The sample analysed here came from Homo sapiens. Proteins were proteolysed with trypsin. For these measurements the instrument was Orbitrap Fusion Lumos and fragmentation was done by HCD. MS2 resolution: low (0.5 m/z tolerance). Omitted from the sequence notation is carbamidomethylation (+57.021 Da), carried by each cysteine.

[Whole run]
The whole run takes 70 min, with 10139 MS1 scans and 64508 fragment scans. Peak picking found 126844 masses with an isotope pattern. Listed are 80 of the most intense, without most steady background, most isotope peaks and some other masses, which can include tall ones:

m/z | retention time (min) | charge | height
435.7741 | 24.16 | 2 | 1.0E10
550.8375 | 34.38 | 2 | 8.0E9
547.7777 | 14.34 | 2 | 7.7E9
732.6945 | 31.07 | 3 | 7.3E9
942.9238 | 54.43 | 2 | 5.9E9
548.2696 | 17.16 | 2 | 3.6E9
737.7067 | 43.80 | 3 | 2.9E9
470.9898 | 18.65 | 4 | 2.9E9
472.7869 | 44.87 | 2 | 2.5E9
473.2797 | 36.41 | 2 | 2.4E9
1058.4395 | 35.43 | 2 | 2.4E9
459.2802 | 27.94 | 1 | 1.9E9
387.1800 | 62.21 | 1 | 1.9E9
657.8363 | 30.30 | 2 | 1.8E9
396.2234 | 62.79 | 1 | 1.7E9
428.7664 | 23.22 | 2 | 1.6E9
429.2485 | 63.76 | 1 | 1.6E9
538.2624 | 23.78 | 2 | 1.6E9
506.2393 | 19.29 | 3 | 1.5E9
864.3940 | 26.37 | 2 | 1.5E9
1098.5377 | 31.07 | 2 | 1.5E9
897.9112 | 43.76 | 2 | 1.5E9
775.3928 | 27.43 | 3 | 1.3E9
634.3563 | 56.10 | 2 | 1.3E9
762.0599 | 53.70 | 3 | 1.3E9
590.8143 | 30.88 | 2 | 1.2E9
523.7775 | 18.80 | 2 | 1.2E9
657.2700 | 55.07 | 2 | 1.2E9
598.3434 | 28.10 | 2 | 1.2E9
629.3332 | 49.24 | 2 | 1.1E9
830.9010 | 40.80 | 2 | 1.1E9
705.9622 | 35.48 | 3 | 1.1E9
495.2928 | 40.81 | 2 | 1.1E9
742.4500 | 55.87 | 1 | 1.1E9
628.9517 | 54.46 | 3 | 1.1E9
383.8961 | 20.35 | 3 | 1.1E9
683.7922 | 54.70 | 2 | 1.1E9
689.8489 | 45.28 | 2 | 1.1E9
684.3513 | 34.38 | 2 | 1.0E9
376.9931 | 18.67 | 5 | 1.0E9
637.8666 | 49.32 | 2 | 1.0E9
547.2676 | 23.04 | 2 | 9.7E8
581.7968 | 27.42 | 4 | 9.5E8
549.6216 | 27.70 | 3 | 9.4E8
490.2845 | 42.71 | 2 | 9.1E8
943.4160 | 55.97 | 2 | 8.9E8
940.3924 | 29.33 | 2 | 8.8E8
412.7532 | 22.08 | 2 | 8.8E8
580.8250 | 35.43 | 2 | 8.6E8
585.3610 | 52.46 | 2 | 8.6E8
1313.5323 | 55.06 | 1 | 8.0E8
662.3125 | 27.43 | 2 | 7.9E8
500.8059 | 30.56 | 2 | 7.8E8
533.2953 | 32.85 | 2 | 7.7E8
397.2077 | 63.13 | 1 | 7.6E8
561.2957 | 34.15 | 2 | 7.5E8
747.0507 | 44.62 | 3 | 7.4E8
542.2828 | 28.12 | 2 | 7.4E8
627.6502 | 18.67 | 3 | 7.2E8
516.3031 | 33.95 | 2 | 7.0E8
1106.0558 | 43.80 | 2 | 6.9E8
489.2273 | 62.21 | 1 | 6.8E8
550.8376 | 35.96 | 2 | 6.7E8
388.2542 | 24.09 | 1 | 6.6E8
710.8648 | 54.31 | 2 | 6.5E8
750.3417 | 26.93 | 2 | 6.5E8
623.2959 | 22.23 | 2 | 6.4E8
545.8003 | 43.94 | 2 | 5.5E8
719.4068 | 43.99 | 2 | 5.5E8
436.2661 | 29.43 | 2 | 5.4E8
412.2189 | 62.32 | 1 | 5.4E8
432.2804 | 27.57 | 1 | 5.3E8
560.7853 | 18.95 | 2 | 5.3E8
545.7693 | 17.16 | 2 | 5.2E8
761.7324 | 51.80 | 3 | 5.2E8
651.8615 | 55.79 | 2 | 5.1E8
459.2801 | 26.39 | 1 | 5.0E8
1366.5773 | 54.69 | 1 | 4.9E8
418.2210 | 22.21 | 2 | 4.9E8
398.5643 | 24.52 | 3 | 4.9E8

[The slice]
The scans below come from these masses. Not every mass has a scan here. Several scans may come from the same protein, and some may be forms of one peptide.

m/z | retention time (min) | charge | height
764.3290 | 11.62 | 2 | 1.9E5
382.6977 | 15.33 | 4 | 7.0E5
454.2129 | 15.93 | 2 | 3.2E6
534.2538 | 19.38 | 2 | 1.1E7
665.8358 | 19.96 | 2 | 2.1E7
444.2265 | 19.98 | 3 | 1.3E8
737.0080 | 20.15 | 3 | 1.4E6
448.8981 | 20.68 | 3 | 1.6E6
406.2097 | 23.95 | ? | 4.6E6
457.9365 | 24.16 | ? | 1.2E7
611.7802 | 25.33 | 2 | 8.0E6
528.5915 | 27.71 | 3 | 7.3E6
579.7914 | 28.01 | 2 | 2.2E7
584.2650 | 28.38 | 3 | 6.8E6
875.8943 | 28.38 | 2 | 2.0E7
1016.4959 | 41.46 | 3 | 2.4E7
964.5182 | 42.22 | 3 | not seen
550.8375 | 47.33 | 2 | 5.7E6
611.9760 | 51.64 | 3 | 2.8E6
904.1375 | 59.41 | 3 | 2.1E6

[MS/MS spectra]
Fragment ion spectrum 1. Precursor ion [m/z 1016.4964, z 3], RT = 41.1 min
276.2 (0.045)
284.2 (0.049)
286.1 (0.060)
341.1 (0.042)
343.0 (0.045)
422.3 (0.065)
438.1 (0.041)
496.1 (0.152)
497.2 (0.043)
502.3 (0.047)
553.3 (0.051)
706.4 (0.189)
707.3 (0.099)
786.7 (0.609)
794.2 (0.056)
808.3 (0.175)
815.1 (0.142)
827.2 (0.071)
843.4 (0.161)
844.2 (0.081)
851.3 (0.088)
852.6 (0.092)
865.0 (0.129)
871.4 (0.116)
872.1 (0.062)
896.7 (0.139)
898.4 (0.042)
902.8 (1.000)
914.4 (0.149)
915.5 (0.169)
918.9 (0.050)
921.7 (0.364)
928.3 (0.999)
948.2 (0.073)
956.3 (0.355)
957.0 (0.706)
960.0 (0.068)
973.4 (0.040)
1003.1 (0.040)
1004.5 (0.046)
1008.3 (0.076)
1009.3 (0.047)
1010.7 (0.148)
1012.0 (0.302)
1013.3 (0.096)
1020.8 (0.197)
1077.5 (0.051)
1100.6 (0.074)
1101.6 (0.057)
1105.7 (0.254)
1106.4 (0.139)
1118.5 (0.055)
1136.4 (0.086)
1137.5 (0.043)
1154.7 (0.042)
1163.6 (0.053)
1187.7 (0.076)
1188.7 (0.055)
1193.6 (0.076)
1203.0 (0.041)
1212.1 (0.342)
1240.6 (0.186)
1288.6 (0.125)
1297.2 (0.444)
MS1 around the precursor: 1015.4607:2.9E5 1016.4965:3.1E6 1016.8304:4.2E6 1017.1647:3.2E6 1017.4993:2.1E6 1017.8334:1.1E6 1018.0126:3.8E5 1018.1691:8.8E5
Candidate: GLDGP(+15.99)P(+15.99)GPDGLQGP(+15.99)P(+15.99)GP(+15.99)P(+15.99)GTSSVAHGFLITR (very weak, 35%); GLDGPP(+15.99)GP(+15.99)DGLQGP(+15.99)P(+15.99)GP(+15.99)P(+15.99)GTSSVAHGFLITR (very weak, 35%)
Same sequence; the site is what is uncertain.
Fragment matches (best match): 902.8 is y27+++, 928.3 is y18++, 786.7 is y15++, 921.7 is y28+++ or b20-H2O++, 956.3 is y19++, 1105.7 is y22++, 1020.8 is y20++, 706.4 is y6, 808.3 is y24+++, 843.4 is y7, 914.4 is y8, 1010.7 is p-H2O+++, 815.1 is y16++, 865.0 is y26+++, 1288.6 is y12, 871.4 is y17++ or b19-H2O++, 707.3 is y6 isotope, 1013.3 is y9, 1136.4 is b12, 844.2 is y7 isotope, 1193.6 is b13, 1008.3 is b11, 1187.7 is y11, 1100.6 is y10, 827.2 is y25+++, 422.3 is y7++, 286.1 is b3, 1101.6 is y10 isotope, 1188.7 is y11 isotope, 1118.5 is b12-H2O, 1009.3 is b11 isotope, 502.3 is y4, 276.2 is y2, 343.0 is b4, 1137.5 is b12 isotope, 438.1 is b5-H2O

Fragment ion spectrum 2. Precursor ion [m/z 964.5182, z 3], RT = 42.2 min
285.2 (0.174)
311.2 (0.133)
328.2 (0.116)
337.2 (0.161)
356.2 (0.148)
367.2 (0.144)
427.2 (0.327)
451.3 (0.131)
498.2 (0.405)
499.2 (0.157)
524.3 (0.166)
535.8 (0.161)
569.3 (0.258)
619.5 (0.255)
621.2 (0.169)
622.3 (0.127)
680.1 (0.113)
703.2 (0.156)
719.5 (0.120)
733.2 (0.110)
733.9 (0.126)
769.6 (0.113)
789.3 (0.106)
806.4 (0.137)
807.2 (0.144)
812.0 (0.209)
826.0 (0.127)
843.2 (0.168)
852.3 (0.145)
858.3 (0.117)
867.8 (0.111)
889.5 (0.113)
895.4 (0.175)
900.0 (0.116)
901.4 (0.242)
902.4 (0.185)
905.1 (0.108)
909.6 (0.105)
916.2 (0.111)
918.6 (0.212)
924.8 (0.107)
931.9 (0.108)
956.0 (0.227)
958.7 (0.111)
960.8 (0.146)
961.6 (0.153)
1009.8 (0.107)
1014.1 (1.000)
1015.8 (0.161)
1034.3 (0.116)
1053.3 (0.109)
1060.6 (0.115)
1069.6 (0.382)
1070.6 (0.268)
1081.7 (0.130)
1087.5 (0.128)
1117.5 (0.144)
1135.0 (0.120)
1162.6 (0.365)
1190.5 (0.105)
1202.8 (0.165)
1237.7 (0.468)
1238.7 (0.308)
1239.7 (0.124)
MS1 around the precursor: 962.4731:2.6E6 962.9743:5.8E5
Candidate: AAAAAAAAPAEPPEPLSPAPAPAPAPPGPLPR (strong, 90%)
Fragment matches: 1237.7 is y13, 498.2 is b7, 1069.6 is y11, 427.2 is b6, 1238.7 is y13 isotope, 1070.6 is y11 isotope, 569.3 is b8, 619.5 is y13++, 901.4 is y9, 285.2 is b4, 499.2 is b7 isotope, 356.2 is b5, 367.2 is y7++ or y3-H2O, 451.3 is y9++, 328.2 is a5, 1060.6 is b13, 958.7 is p-H2O+++

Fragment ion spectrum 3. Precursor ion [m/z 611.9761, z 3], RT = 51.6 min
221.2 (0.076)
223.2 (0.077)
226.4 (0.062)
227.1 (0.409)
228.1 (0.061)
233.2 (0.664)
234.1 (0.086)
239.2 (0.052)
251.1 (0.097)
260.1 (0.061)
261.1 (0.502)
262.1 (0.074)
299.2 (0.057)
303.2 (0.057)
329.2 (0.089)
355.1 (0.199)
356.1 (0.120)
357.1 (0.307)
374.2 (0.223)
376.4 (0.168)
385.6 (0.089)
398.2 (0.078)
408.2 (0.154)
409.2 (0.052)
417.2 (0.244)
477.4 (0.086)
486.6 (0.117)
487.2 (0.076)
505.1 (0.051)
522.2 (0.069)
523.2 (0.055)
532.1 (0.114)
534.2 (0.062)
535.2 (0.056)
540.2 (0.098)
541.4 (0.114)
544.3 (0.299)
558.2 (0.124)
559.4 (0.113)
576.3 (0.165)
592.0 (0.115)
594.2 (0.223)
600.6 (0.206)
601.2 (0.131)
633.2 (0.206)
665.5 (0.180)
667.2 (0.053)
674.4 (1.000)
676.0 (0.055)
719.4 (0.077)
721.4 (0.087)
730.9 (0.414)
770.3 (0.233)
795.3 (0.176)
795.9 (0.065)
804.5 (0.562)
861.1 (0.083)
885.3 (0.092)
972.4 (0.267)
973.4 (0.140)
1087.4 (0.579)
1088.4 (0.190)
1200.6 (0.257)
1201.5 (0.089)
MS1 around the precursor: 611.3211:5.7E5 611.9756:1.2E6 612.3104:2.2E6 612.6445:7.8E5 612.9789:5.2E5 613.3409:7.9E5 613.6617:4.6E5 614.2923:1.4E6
Candidate: ILFIFIDSDHTDNQR (very strong, 99%)
Fragment matches: 674.4 is y11++, 1087.4 is y9, 804.5 is y13++, 730.9 is y12++, 227.1 is b2, 544.3 is y9++, 972.4 is y8, 1200.6 is y10, 417.2 is y3, 770.3 is y6, 374.2 is b3, 633.2 is y5, 1088.4 is y9 isotope, 665.5 is y11-H2O++, 973.4 is y8 isotope, 601.2 is b10++ or y10++, 486.6 is y8++, 532.1 is y4, 885.3 is y7, 385.6 is y6++, 861.1 is y14++, 303.2 is y2

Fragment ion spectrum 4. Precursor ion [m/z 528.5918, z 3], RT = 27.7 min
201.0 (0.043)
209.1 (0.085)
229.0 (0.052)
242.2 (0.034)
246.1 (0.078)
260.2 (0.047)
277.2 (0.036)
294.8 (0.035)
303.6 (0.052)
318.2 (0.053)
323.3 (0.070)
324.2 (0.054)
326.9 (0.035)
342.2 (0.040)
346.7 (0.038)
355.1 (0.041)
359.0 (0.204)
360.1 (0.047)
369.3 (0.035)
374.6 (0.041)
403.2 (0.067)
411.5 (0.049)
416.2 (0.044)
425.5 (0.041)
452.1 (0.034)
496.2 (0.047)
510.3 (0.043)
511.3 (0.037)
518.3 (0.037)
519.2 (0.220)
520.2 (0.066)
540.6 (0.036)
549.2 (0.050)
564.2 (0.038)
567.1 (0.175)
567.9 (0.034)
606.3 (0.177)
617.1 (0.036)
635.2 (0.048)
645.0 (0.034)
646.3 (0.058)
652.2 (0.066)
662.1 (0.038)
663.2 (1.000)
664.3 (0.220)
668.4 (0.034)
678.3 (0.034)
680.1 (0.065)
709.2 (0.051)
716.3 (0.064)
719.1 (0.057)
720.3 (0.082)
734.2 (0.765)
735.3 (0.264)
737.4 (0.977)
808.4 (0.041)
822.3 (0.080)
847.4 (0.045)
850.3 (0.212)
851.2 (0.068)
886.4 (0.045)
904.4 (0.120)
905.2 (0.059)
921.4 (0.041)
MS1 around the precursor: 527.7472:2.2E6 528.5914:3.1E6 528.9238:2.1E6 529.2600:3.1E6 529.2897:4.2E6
Candidate: AHN(+0.98)QDLGLAGSCLAR (moderate, 80%); AHNQ(+0.98)DLGLAGSCLAR (very weak, 20%)
Same sequence; the site is what is uncertain.
Fragment matches (best match): 663.2 is y6, 737.4 is b7, 734.2 is y7, 735.3 is y7 isotope, 519.2 is y4, 664.3 is y6 isotope, 850.3 is b8, 359.0 is y3, 606.3 is y5, 567.1 is b5, 904.4 is y9, 209.1 is b2, 720.3 is b7-NH3, 246.1 is y2, 851.2 is b8 isotope, 520.2 is y4 isotope, 680.1 is b6, 905.2 is y9 isotope, 360.1 is y3 isotope, 847.4 is y8, 921.4 is b9, 452.1 is b4, 567.9 is b5 isotope

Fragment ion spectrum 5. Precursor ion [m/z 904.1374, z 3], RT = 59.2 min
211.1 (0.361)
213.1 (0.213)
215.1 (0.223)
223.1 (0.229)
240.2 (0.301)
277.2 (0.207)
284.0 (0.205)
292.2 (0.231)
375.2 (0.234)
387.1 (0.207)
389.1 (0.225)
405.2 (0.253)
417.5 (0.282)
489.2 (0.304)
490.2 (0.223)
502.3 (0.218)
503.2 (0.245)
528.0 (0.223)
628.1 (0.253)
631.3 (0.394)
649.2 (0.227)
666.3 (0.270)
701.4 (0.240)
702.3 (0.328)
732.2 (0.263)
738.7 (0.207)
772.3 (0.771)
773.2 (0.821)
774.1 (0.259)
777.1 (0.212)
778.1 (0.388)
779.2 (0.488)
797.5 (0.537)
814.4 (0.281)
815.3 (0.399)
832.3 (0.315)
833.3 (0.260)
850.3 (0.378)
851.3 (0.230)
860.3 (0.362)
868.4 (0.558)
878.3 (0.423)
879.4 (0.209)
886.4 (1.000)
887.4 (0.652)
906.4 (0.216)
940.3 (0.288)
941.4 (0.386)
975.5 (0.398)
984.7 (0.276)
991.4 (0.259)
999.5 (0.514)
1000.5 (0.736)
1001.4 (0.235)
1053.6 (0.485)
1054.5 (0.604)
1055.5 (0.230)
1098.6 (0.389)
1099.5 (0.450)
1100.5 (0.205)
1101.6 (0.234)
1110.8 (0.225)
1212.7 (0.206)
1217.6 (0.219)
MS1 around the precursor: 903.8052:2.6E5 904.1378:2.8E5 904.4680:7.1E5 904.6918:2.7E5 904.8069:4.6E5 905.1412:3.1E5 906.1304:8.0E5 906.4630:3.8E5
Candidate: FPQYLQYLYQGPIVLNPWDQ(+0.98)VK (moderate, 70%); FPQYLQYLYQGPIVLN(+0.98)PWDQVK (very weak, 20%)
Same sequence; the site is what is uncertain.
Fragment matches (best match): 886.4 is y15++, 773.2 is y6, 1000.5 is y8, 887.4 is y7, 797.5 is b13-H2O++, 1053.6 is b8, 1099.5 is y9, 940.3 is b7, 774.1 is y6 isotope, 701.4 is b11++, 1001.4 is y8 isotope, 375.2 is y3, 649.2 is b5, 490.2 is y4, 387.1 is y6++, 1212.7 is y10, 1100.5 is y9 isotope

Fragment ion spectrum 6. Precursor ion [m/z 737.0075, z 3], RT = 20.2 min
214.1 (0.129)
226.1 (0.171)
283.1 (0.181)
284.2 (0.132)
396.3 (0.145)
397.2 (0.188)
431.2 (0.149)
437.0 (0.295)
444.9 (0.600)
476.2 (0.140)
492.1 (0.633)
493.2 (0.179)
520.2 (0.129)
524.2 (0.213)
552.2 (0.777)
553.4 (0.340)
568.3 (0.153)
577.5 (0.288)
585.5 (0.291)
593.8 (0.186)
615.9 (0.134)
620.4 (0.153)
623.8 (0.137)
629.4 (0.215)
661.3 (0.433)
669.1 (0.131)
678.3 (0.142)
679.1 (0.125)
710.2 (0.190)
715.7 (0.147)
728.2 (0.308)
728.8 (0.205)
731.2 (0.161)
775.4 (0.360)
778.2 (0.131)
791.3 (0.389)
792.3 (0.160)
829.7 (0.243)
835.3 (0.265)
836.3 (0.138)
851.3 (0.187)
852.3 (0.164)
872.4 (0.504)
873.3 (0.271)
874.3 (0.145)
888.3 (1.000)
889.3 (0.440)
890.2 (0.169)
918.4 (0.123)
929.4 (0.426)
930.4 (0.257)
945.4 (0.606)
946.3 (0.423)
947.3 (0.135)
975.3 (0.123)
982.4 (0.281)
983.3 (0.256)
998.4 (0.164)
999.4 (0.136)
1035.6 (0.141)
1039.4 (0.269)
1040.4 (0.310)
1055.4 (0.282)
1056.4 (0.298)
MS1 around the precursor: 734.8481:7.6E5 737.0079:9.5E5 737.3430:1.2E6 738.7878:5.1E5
Candidate: RGPP(+15.99)GAP(+15.99)GEMGPQGPP(+15.99)GEP(+15.99)GFR (weak, 60%); RGPP(+15.99)GAPGEM(+15.99)GPQGPP(+15.99)GEP(+15.99)GFR (very weak, 5%)
Same sequence; the site is what is uncertain.
Fragment matches (best match): 888.3 is y8, 552.2 is b6, 492.1 is y4, 945.4 is y9, 444.9 is y8++, 889.3 is y8 isotope, 661.3 is b14++, 946.3 is y9 isotope, 791.3 is y7, 553.4 is b6 isotope, 1056.4 is y10-NH3, 982.4 is b10, 1039.4 is b11, 524.2 is a6, 851.3 is b9, 283.1 is a3, 493.2 is y4 isotope, 998.4 is y20++, 731.2 is p-H2O+++, 792.3 is y7 isotope, 396.3 is y7++ or a4, 678.3 is y6, 623.8 is b13-H2O++, 520.2 is b11++, 214.1 is b2

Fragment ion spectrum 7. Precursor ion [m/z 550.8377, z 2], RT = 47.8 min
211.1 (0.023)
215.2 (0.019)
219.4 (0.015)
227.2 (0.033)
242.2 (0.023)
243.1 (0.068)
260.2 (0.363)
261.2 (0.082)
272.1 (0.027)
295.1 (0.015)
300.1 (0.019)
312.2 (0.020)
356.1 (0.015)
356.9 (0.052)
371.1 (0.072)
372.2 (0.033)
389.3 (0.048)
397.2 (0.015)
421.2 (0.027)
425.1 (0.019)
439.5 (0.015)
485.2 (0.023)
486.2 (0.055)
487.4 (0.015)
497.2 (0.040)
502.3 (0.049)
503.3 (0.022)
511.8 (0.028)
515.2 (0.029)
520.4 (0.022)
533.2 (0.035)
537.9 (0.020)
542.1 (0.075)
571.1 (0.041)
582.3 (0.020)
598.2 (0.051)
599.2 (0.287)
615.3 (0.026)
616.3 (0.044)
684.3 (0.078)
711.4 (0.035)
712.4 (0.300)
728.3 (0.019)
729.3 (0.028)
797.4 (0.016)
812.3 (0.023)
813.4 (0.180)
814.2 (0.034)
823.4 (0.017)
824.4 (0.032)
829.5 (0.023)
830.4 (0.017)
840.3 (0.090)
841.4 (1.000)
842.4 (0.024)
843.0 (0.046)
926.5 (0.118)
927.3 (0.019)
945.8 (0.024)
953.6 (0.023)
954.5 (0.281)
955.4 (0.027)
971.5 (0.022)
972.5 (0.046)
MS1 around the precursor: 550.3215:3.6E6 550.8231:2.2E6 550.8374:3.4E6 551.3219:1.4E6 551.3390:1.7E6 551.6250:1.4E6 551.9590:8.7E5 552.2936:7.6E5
Candidate: IKDKNEILK (moderate, 80%)
Fragment matches: 841.4 is b7, 260.2 is y2, 599.2 is b5, 954.5 is b8, 813.4 is a7, 926.5 is a8, 502.3 is y4, 616.3 is y5, 824.4 is b7-NH3, 955.4 is b8 isotope, 503.3 is y4 isotope, 582.3 is b5-NH3, 728.3 is b6, 823.4 is b7-H2O

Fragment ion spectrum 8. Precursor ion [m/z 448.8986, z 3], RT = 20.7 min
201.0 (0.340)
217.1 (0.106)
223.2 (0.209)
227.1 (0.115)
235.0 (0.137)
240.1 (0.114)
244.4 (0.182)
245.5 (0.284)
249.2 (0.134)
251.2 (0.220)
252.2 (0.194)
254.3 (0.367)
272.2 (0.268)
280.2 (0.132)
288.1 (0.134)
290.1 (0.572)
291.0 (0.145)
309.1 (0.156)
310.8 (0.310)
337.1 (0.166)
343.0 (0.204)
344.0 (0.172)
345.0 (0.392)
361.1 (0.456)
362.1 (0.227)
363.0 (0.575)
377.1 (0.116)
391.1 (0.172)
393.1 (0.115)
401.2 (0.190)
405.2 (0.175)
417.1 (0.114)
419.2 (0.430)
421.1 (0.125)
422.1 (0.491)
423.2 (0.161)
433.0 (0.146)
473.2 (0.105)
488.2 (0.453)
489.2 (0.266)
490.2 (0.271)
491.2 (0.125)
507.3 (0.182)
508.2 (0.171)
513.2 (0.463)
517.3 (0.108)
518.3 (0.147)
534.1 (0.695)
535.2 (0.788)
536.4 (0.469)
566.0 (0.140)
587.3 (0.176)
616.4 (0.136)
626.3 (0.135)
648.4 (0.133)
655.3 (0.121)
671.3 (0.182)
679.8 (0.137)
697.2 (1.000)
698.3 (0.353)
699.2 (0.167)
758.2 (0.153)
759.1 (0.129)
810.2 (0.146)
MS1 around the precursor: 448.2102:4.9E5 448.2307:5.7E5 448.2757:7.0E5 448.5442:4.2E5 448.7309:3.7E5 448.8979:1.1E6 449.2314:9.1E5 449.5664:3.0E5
Candidate: INHGILYDEE(+14.02)K (moderate, 65%); INHGILYDEEK(+14.02) (very weak, 20%)
Same sequence; the site is what is uncertain.
Fragment matches (best match): 697.2 is y5, 535.2 is b5, 534.1 is y4, 290.1 is y2, 422.1 is b4, 419.2 is y3, 698.3 is y5 isotope, 337.1 is a3, 423.2 is b4 isotope, 616.4 is y10++, 648.4 is b6

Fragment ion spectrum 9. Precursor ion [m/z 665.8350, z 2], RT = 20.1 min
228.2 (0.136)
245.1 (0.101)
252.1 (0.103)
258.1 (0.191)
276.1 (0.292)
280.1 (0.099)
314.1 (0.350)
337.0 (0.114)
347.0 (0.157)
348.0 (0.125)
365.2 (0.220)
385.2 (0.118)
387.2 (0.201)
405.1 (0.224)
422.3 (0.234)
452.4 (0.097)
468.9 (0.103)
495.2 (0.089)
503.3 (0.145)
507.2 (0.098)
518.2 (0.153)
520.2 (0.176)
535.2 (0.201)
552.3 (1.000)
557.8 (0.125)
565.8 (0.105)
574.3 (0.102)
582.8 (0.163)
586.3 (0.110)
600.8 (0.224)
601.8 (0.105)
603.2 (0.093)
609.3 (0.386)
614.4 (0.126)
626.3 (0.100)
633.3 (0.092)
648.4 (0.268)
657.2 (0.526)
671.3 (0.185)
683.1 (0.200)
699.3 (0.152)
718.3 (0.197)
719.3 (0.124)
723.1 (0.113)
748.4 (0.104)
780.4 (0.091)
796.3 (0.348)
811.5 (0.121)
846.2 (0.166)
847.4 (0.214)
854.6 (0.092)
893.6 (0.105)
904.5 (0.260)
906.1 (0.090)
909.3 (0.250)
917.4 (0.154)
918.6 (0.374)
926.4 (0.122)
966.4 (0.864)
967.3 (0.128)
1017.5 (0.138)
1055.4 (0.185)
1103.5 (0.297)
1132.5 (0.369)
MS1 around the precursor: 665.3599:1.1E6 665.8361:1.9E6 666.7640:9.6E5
Candidate: INHGILYDEEK (very strong, 99%)
Fragment matches: 552.3 is y9++, 966.4 is y8, 657.2 is p-H2O++, 609.3 is y10++, 796.3 is y6, 1103.5 is y9, 276.1 is y2, 648.4 is b6, 909.3 is y7, 422.3 is b4, 405.1 is y3 or b4-NH3, 365.2 is b3, 535.2 is b5, 387.2 is y3-H2O, 683.1 is y5, 258.1 is y2-H2O, 1055.4 is b9, 520.2 is y4, 347.0 is b3-H2O, 518.2 is b5-NH3, 228.2 is b2, 967.3 is y8 isotope, 926.4 is b8, 811.5 is b7, 337.0 is a3

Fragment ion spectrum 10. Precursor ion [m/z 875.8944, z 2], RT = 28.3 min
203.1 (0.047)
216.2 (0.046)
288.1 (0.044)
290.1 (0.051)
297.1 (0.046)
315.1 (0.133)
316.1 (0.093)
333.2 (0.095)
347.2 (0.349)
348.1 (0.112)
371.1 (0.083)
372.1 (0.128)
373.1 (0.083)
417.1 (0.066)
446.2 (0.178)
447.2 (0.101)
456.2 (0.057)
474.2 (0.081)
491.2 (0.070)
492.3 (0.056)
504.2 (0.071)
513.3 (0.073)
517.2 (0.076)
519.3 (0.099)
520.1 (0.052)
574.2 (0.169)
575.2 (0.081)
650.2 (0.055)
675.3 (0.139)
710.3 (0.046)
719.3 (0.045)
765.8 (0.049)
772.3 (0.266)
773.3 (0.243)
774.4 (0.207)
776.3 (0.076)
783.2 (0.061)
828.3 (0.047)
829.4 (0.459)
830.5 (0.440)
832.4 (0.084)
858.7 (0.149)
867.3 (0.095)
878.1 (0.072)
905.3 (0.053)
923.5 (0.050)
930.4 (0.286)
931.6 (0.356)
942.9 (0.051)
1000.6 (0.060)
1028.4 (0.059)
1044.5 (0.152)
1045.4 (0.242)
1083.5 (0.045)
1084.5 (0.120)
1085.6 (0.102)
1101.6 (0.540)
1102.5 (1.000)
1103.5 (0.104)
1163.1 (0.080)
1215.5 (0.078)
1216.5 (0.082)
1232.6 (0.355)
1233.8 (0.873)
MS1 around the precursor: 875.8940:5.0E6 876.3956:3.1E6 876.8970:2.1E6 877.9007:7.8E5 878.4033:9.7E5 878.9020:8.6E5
Candidate: GEQGFMGNTGPTGAVGDR (very strong, 99%)
Fragment matches: 1101.6 is y12, 829.4 is y9, 1232.6 is y13, 347.2 is y3, 930.4 is y10, 772.3 is y8, 446.2 is y4, 574.2 is y6, 1044.5 is y11, 675.3 is y7, 315.1 is b3, 372.1 is b4, 1084.5 is y12-NH3, 1085.6 is y12-NH3 isotope, 519.3 is b5, 1216.5 is b13-H2O, 575.2 is y6 isotope, 1215.5 is y13-NH3, 517.2 is y5, 491.2 is a5, 650.2 is b6, 905.3 is b9-NH3, 290.1 is y2, 297.1 is b3-H2O, 1083.5 is y12-H2O

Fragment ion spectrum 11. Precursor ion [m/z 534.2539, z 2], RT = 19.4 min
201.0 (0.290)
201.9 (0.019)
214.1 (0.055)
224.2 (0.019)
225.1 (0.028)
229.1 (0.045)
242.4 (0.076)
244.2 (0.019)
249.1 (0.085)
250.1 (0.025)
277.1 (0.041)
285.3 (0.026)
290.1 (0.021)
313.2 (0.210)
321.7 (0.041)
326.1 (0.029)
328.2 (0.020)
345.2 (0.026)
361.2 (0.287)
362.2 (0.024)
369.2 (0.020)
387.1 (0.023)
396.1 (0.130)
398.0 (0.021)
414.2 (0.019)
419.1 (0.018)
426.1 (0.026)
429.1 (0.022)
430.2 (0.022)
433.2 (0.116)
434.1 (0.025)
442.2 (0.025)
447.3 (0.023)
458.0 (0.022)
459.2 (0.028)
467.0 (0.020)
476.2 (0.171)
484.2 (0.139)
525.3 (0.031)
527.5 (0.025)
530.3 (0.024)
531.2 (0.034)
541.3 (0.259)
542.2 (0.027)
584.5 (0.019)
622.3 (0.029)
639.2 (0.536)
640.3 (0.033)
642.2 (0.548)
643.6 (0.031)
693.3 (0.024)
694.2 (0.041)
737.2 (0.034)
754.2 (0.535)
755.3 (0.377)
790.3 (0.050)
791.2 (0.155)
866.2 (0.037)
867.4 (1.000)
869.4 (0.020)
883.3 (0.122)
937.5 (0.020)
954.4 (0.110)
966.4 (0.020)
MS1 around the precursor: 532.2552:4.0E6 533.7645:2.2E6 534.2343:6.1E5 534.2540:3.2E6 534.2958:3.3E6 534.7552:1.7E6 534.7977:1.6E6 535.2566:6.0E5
Candidate: TVIDYN(+0.98)GER (strong, 90%)
Fragment matches: 867.4 is y7, 639.2 is y5, 754.2 is y6, 201.0 is b2, 361.2 is y3, 476.2 is y4, 484.2 is y8++, 737.2 is y6-NH3, 640.3 is y5 isotope, 525.3 is p-H2O++, 622.3 is y5-NH3, 459.2 is y4-NH3, 362.2 is y3 isotope, 966.4 is y8

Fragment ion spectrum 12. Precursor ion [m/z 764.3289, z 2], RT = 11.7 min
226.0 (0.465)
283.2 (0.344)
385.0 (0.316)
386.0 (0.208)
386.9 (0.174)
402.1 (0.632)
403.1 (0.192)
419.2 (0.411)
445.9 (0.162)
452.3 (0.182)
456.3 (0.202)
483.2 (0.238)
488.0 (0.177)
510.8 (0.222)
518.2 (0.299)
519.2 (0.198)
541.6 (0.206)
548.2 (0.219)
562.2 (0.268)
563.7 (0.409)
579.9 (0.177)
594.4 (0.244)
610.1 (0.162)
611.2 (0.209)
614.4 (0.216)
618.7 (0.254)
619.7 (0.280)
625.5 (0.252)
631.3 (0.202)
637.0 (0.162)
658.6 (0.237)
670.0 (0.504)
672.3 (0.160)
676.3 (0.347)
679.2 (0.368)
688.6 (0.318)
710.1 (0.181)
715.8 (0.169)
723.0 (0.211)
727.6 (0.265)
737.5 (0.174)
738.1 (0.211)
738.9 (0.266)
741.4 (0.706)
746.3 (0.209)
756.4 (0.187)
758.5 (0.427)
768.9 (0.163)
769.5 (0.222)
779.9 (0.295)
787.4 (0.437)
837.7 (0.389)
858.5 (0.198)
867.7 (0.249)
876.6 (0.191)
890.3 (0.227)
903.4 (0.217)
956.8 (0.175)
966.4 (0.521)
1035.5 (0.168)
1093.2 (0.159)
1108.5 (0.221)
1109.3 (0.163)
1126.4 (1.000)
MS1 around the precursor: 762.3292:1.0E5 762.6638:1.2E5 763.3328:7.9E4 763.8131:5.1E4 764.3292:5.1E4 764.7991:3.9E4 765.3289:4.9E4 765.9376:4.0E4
Candidate: HSQTTDAPQCPQGT (strong, 90%)
Fragment matches: 1126.4 is b10, 741.4 is b7, 402.1 is y4, 966.4 is b9, 787.4 is y7, 563.7 is b10++, 676.3 is b12++, 562.2 is y5, 1108.5 is b10-H2O, 858.5 is y8, 403.1 is y4 isotope, 1109.3 is b10-H2O isotope, 672.3 is y6-H2O

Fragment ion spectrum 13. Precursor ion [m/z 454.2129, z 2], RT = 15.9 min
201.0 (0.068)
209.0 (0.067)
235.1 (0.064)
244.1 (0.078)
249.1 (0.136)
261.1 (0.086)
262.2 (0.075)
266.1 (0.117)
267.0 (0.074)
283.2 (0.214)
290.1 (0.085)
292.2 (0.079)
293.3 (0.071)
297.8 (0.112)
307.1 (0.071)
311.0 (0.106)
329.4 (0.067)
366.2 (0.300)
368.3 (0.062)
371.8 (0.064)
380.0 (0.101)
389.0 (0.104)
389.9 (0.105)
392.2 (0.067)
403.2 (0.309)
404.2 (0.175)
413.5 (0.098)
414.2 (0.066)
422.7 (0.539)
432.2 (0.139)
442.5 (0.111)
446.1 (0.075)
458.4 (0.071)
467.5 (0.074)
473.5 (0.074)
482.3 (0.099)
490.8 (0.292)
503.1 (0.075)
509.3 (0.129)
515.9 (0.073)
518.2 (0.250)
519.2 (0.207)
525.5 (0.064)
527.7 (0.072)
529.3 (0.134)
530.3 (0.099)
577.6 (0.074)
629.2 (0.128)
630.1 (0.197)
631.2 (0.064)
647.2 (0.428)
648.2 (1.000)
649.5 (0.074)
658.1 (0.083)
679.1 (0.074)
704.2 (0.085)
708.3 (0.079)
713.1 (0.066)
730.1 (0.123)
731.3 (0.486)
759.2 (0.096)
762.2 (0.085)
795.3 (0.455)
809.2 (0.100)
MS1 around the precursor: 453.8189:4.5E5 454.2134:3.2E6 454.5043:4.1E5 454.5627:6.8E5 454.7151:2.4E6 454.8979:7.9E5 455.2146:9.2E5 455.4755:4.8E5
Candidate: (+42.01)-M(+15.99)AEEKGGK (moderate, 75%); LM(+15.99)EDLDR (very weak, 10%)
More than one sequence is compatible with the scan.
Fragment matches (best match): 647.2 is y6, 518.2 is y5, 630.1 is b5-NH3 or y6-NH3, 629.2 is b5-H2O or y6-H2O, 389.9 is b3, 389.0 is y4, 261.1 is y3 or b2, 704.2 is b6

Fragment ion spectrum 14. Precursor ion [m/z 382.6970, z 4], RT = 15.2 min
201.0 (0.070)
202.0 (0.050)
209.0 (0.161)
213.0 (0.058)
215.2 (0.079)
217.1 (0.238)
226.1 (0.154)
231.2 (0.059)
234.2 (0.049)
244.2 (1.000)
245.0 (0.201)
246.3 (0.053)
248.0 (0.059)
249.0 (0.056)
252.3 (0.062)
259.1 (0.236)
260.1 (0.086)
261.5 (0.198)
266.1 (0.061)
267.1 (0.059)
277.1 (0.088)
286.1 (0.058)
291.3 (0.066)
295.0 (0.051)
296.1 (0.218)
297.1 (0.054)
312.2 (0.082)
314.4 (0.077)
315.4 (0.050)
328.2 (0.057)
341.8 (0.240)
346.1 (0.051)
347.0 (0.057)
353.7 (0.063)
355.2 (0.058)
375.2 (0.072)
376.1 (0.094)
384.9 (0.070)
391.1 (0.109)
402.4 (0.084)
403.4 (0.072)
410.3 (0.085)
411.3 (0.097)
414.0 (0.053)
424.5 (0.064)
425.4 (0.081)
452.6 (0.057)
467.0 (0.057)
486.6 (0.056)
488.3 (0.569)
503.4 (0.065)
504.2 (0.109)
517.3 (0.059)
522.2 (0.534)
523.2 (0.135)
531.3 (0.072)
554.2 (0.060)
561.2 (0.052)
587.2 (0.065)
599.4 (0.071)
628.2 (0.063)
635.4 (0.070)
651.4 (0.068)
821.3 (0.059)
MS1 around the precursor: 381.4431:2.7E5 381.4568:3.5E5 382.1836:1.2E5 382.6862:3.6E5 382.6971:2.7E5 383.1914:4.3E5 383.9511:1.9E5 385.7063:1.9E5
Candidate: AHSPQGEGEIPLHR (very strong, 99%)
Fragment matches: 522.2 is y4, 296.1 is b3, 261.5 is b5++ or y4++, 209.0 is b2, 523.2 is y4 isotope, 411.3 is y7++, 402.4 is y7-H2O++, 312.2 is y2, 425.4 is y3, 375.2 is b4-H2O, 635.4 is y5

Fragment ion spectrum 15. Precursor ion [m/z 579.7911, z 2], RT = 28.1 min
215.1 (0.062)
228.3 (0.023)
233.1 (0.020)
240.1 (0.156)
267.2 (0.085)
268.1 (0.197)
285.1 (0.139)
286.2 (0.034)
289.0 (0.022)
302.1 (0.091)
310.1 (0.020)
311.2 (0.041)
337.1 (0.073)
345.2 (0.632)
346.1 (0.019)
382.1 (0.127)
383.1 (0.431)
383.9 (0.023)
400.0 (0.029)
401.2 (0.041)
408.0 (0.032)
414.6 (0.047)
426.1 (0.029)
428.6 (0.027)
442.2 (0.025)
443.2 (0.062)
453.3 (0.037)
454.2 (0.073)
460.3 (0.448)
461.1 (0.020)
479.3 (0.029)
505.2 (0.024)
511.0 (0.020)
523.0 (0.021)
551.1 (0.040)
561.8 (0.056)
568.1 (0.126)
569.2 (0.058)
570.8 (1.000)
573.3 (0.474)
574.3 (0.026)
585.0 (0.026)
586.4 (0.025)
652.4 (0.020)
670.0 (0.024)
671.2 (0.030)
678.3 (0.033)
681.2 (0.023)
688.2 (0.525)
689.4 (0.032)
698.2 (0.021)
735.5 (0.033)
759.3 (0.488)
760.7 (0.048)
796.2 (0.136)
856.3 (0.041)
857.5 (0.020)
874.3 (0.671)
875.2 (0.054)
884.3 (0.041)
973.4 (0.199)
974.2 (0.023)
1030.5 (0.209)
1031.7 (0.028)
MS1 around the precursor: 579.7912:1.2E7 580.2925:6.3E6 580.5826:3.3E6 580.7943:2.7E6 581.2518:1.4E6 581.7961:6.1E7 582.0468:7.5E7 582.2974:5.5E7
Candidate: QGVDADIN(+0.98)GLR (strong, 90%)
Fragment matches: 570.8 is p-H2O++, 874.3 is y8, 345.2 is y3, 688.2 is y6, 759.3 is y7, 573.3 is y5, 460.3 is y4, 383.1 is b4-NH3, 1030.5 is y10, 973.4 is y9, 268.1 is b3-NH3, 285.1 is b3, 796.2 is b8-H2O, 382.1 is b4-H2O, 568.1 is b6-H2O, 267.2 is b3-H2O, 454.2 is b5-NH3, 875.2 is y8 isotope, 574.3 is y5 isotope, 442.2 is y4-H2O, 681.2 is b7-H2O, 461.1 is y4 isotope

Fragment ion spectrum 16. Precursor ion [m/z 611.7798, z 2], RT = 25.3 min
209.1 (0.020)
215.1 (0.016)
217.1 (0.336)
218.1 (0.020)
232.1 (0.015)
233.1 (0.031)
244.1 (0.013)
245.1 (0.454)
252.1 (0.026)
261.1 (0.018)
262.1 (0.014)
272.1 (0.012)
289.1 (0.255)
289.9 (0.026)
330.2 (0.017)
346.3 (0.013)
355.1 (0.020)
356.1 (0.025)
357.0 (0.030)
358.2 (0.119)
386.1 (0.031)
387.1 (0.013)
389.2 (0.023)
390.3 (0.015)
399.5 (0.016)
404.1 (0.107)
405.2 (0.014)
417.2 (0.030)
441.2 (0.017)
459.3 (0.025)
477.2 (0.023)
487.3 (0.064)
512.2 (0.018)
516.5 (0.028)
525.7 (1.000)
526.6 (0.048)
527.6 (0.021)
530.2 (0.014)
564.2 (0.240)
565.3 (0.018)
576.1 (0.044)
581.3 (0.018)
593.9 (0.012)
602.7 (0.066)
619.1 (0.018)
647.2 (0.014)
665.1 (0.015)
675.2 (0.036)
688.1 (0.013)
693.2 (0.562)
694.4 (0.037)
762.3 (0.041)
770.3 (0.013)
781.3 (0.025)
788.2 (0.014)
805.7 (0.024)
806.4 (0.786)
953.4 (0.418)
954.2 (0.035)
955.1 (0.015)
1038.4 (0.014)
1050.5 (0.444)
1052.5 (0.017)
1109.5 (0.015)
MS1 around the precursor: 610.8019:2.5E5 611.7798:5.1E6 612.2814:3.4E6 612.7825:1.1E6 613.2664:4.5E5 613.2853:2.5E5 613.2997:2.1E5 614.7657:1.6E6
Candidate: ATPFIECN(+0.98)GGR (strong, 90%)
Fragment matches: 525.7 is y9++, 806.4 is y7, 693.2 is y6, 1050.5 is y9, 953.4 is y8, 289.1 is y3, 564.2 is y5, 404.1 is y4, 602.7 is p-H2O++, 675.2 is y6-H2O, 954.2 is y8 isotope, 386.1 is y4-H2O, 417.2 is b4, 252.1 is b3-H2O, 389.2 is a4, 477.2 is y8++, 565.3 is y5 isotope, 232.1 is y2, 405.2 is y4 isotope

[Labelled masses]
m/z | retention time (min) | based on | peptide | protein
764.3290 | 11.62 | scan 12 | HSQTTDAPQCPQGT | COL4A5
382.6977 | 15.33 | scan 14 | AHSPQGEGEIPLHR | SHANK3
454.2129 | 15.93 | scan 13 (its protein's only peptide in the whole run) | (+42.01)-M(+15.99)AEEKGGK (uncertain) | CFAP58, if the peptide is right (rests on one peptide)
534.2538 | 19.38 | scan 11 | TVIDYN(+0.98)GER | P4HB
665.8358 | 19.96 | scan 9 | INHGILYDEEK | CFHR1 (or a close relative)
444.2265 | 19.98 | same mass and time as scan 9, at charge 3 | INHGILYDEEK | CFHR1 (or a close relative)
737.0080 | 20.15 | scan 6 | RGPP(+15.99)GAP(+15.99)GEMGPQGPP(+15.99)GEP(+15.99)GFR (uncertain) | COL4A2, if the peptide is right
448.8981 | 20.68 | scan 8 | INHGILYDEE(+14.02)K (site uncertain) | CFHR1 (or a close relative)
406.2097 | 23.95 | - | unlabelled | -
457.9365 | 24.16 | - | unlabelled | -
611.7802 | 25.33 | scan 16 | ATPFIECN(+0.98)GGR | COL4A2
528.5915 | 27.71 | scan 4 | AHN(+0.98)QDLGLAGSCLAR (site uncertain) | COL4A2
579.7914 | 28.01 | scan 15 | QGVDADIN(+0.98)GLR | KRT9 (or a close relative), a contaminant
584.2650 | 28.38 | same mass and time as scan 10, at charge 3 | GEQGFMGNTGPTGAVGDR | COL4A2
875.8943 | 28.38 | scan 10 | GEQGFMGNTGPTGAVGDR | COL4A2
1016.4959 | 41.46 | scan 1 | GLDGP(+15.99)P(+15.99)GPDGLQGP(+15.99)P(+15.99)GP(+15.99)P(+15.99)GTSSVAHGFLITR (only a guess) | COL4A5, if the peptide is right
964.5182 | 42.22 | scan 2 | AAAAAAAAPAEPPEPLSPAPAPAPAPPGPLPR | SHANK3
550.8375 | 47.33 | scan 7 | IKDKNEILK (uncertain) | UACA, if the peptide is right
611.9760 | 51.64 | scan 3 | ILFIFIDSDHTDNQR | P4HB
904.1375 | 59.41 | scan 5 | FPQYLQYLYQGPIVLNPWDQ(+0.98)VK (site uncertain) | CSN1S2 of Bos taurus, a contaminant

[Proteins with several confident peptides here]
- Scans 2 and 14: 2 peptides of SH3 and multiple ankyrin repeat domains protein 3 (SHANK3, Q9BYB0). These scans cover residues 6-37 and 556-569 of its 1806 residues.
- Scans 3 and 11: 2 peptides of Protein disulfide-isomerase (P4HB, P07237). These scans cover residues 286-300 and 453-461 of its 508 residues.
- Scans 4, 10 and 16: 3 peptides of Collagen alpha-2(IV) chain (COL4A2, P08572). These scans cover residues 1350-1367, 1526-1540 and 1652-1662 of its 1712 residues. Scan 6 may belong here too.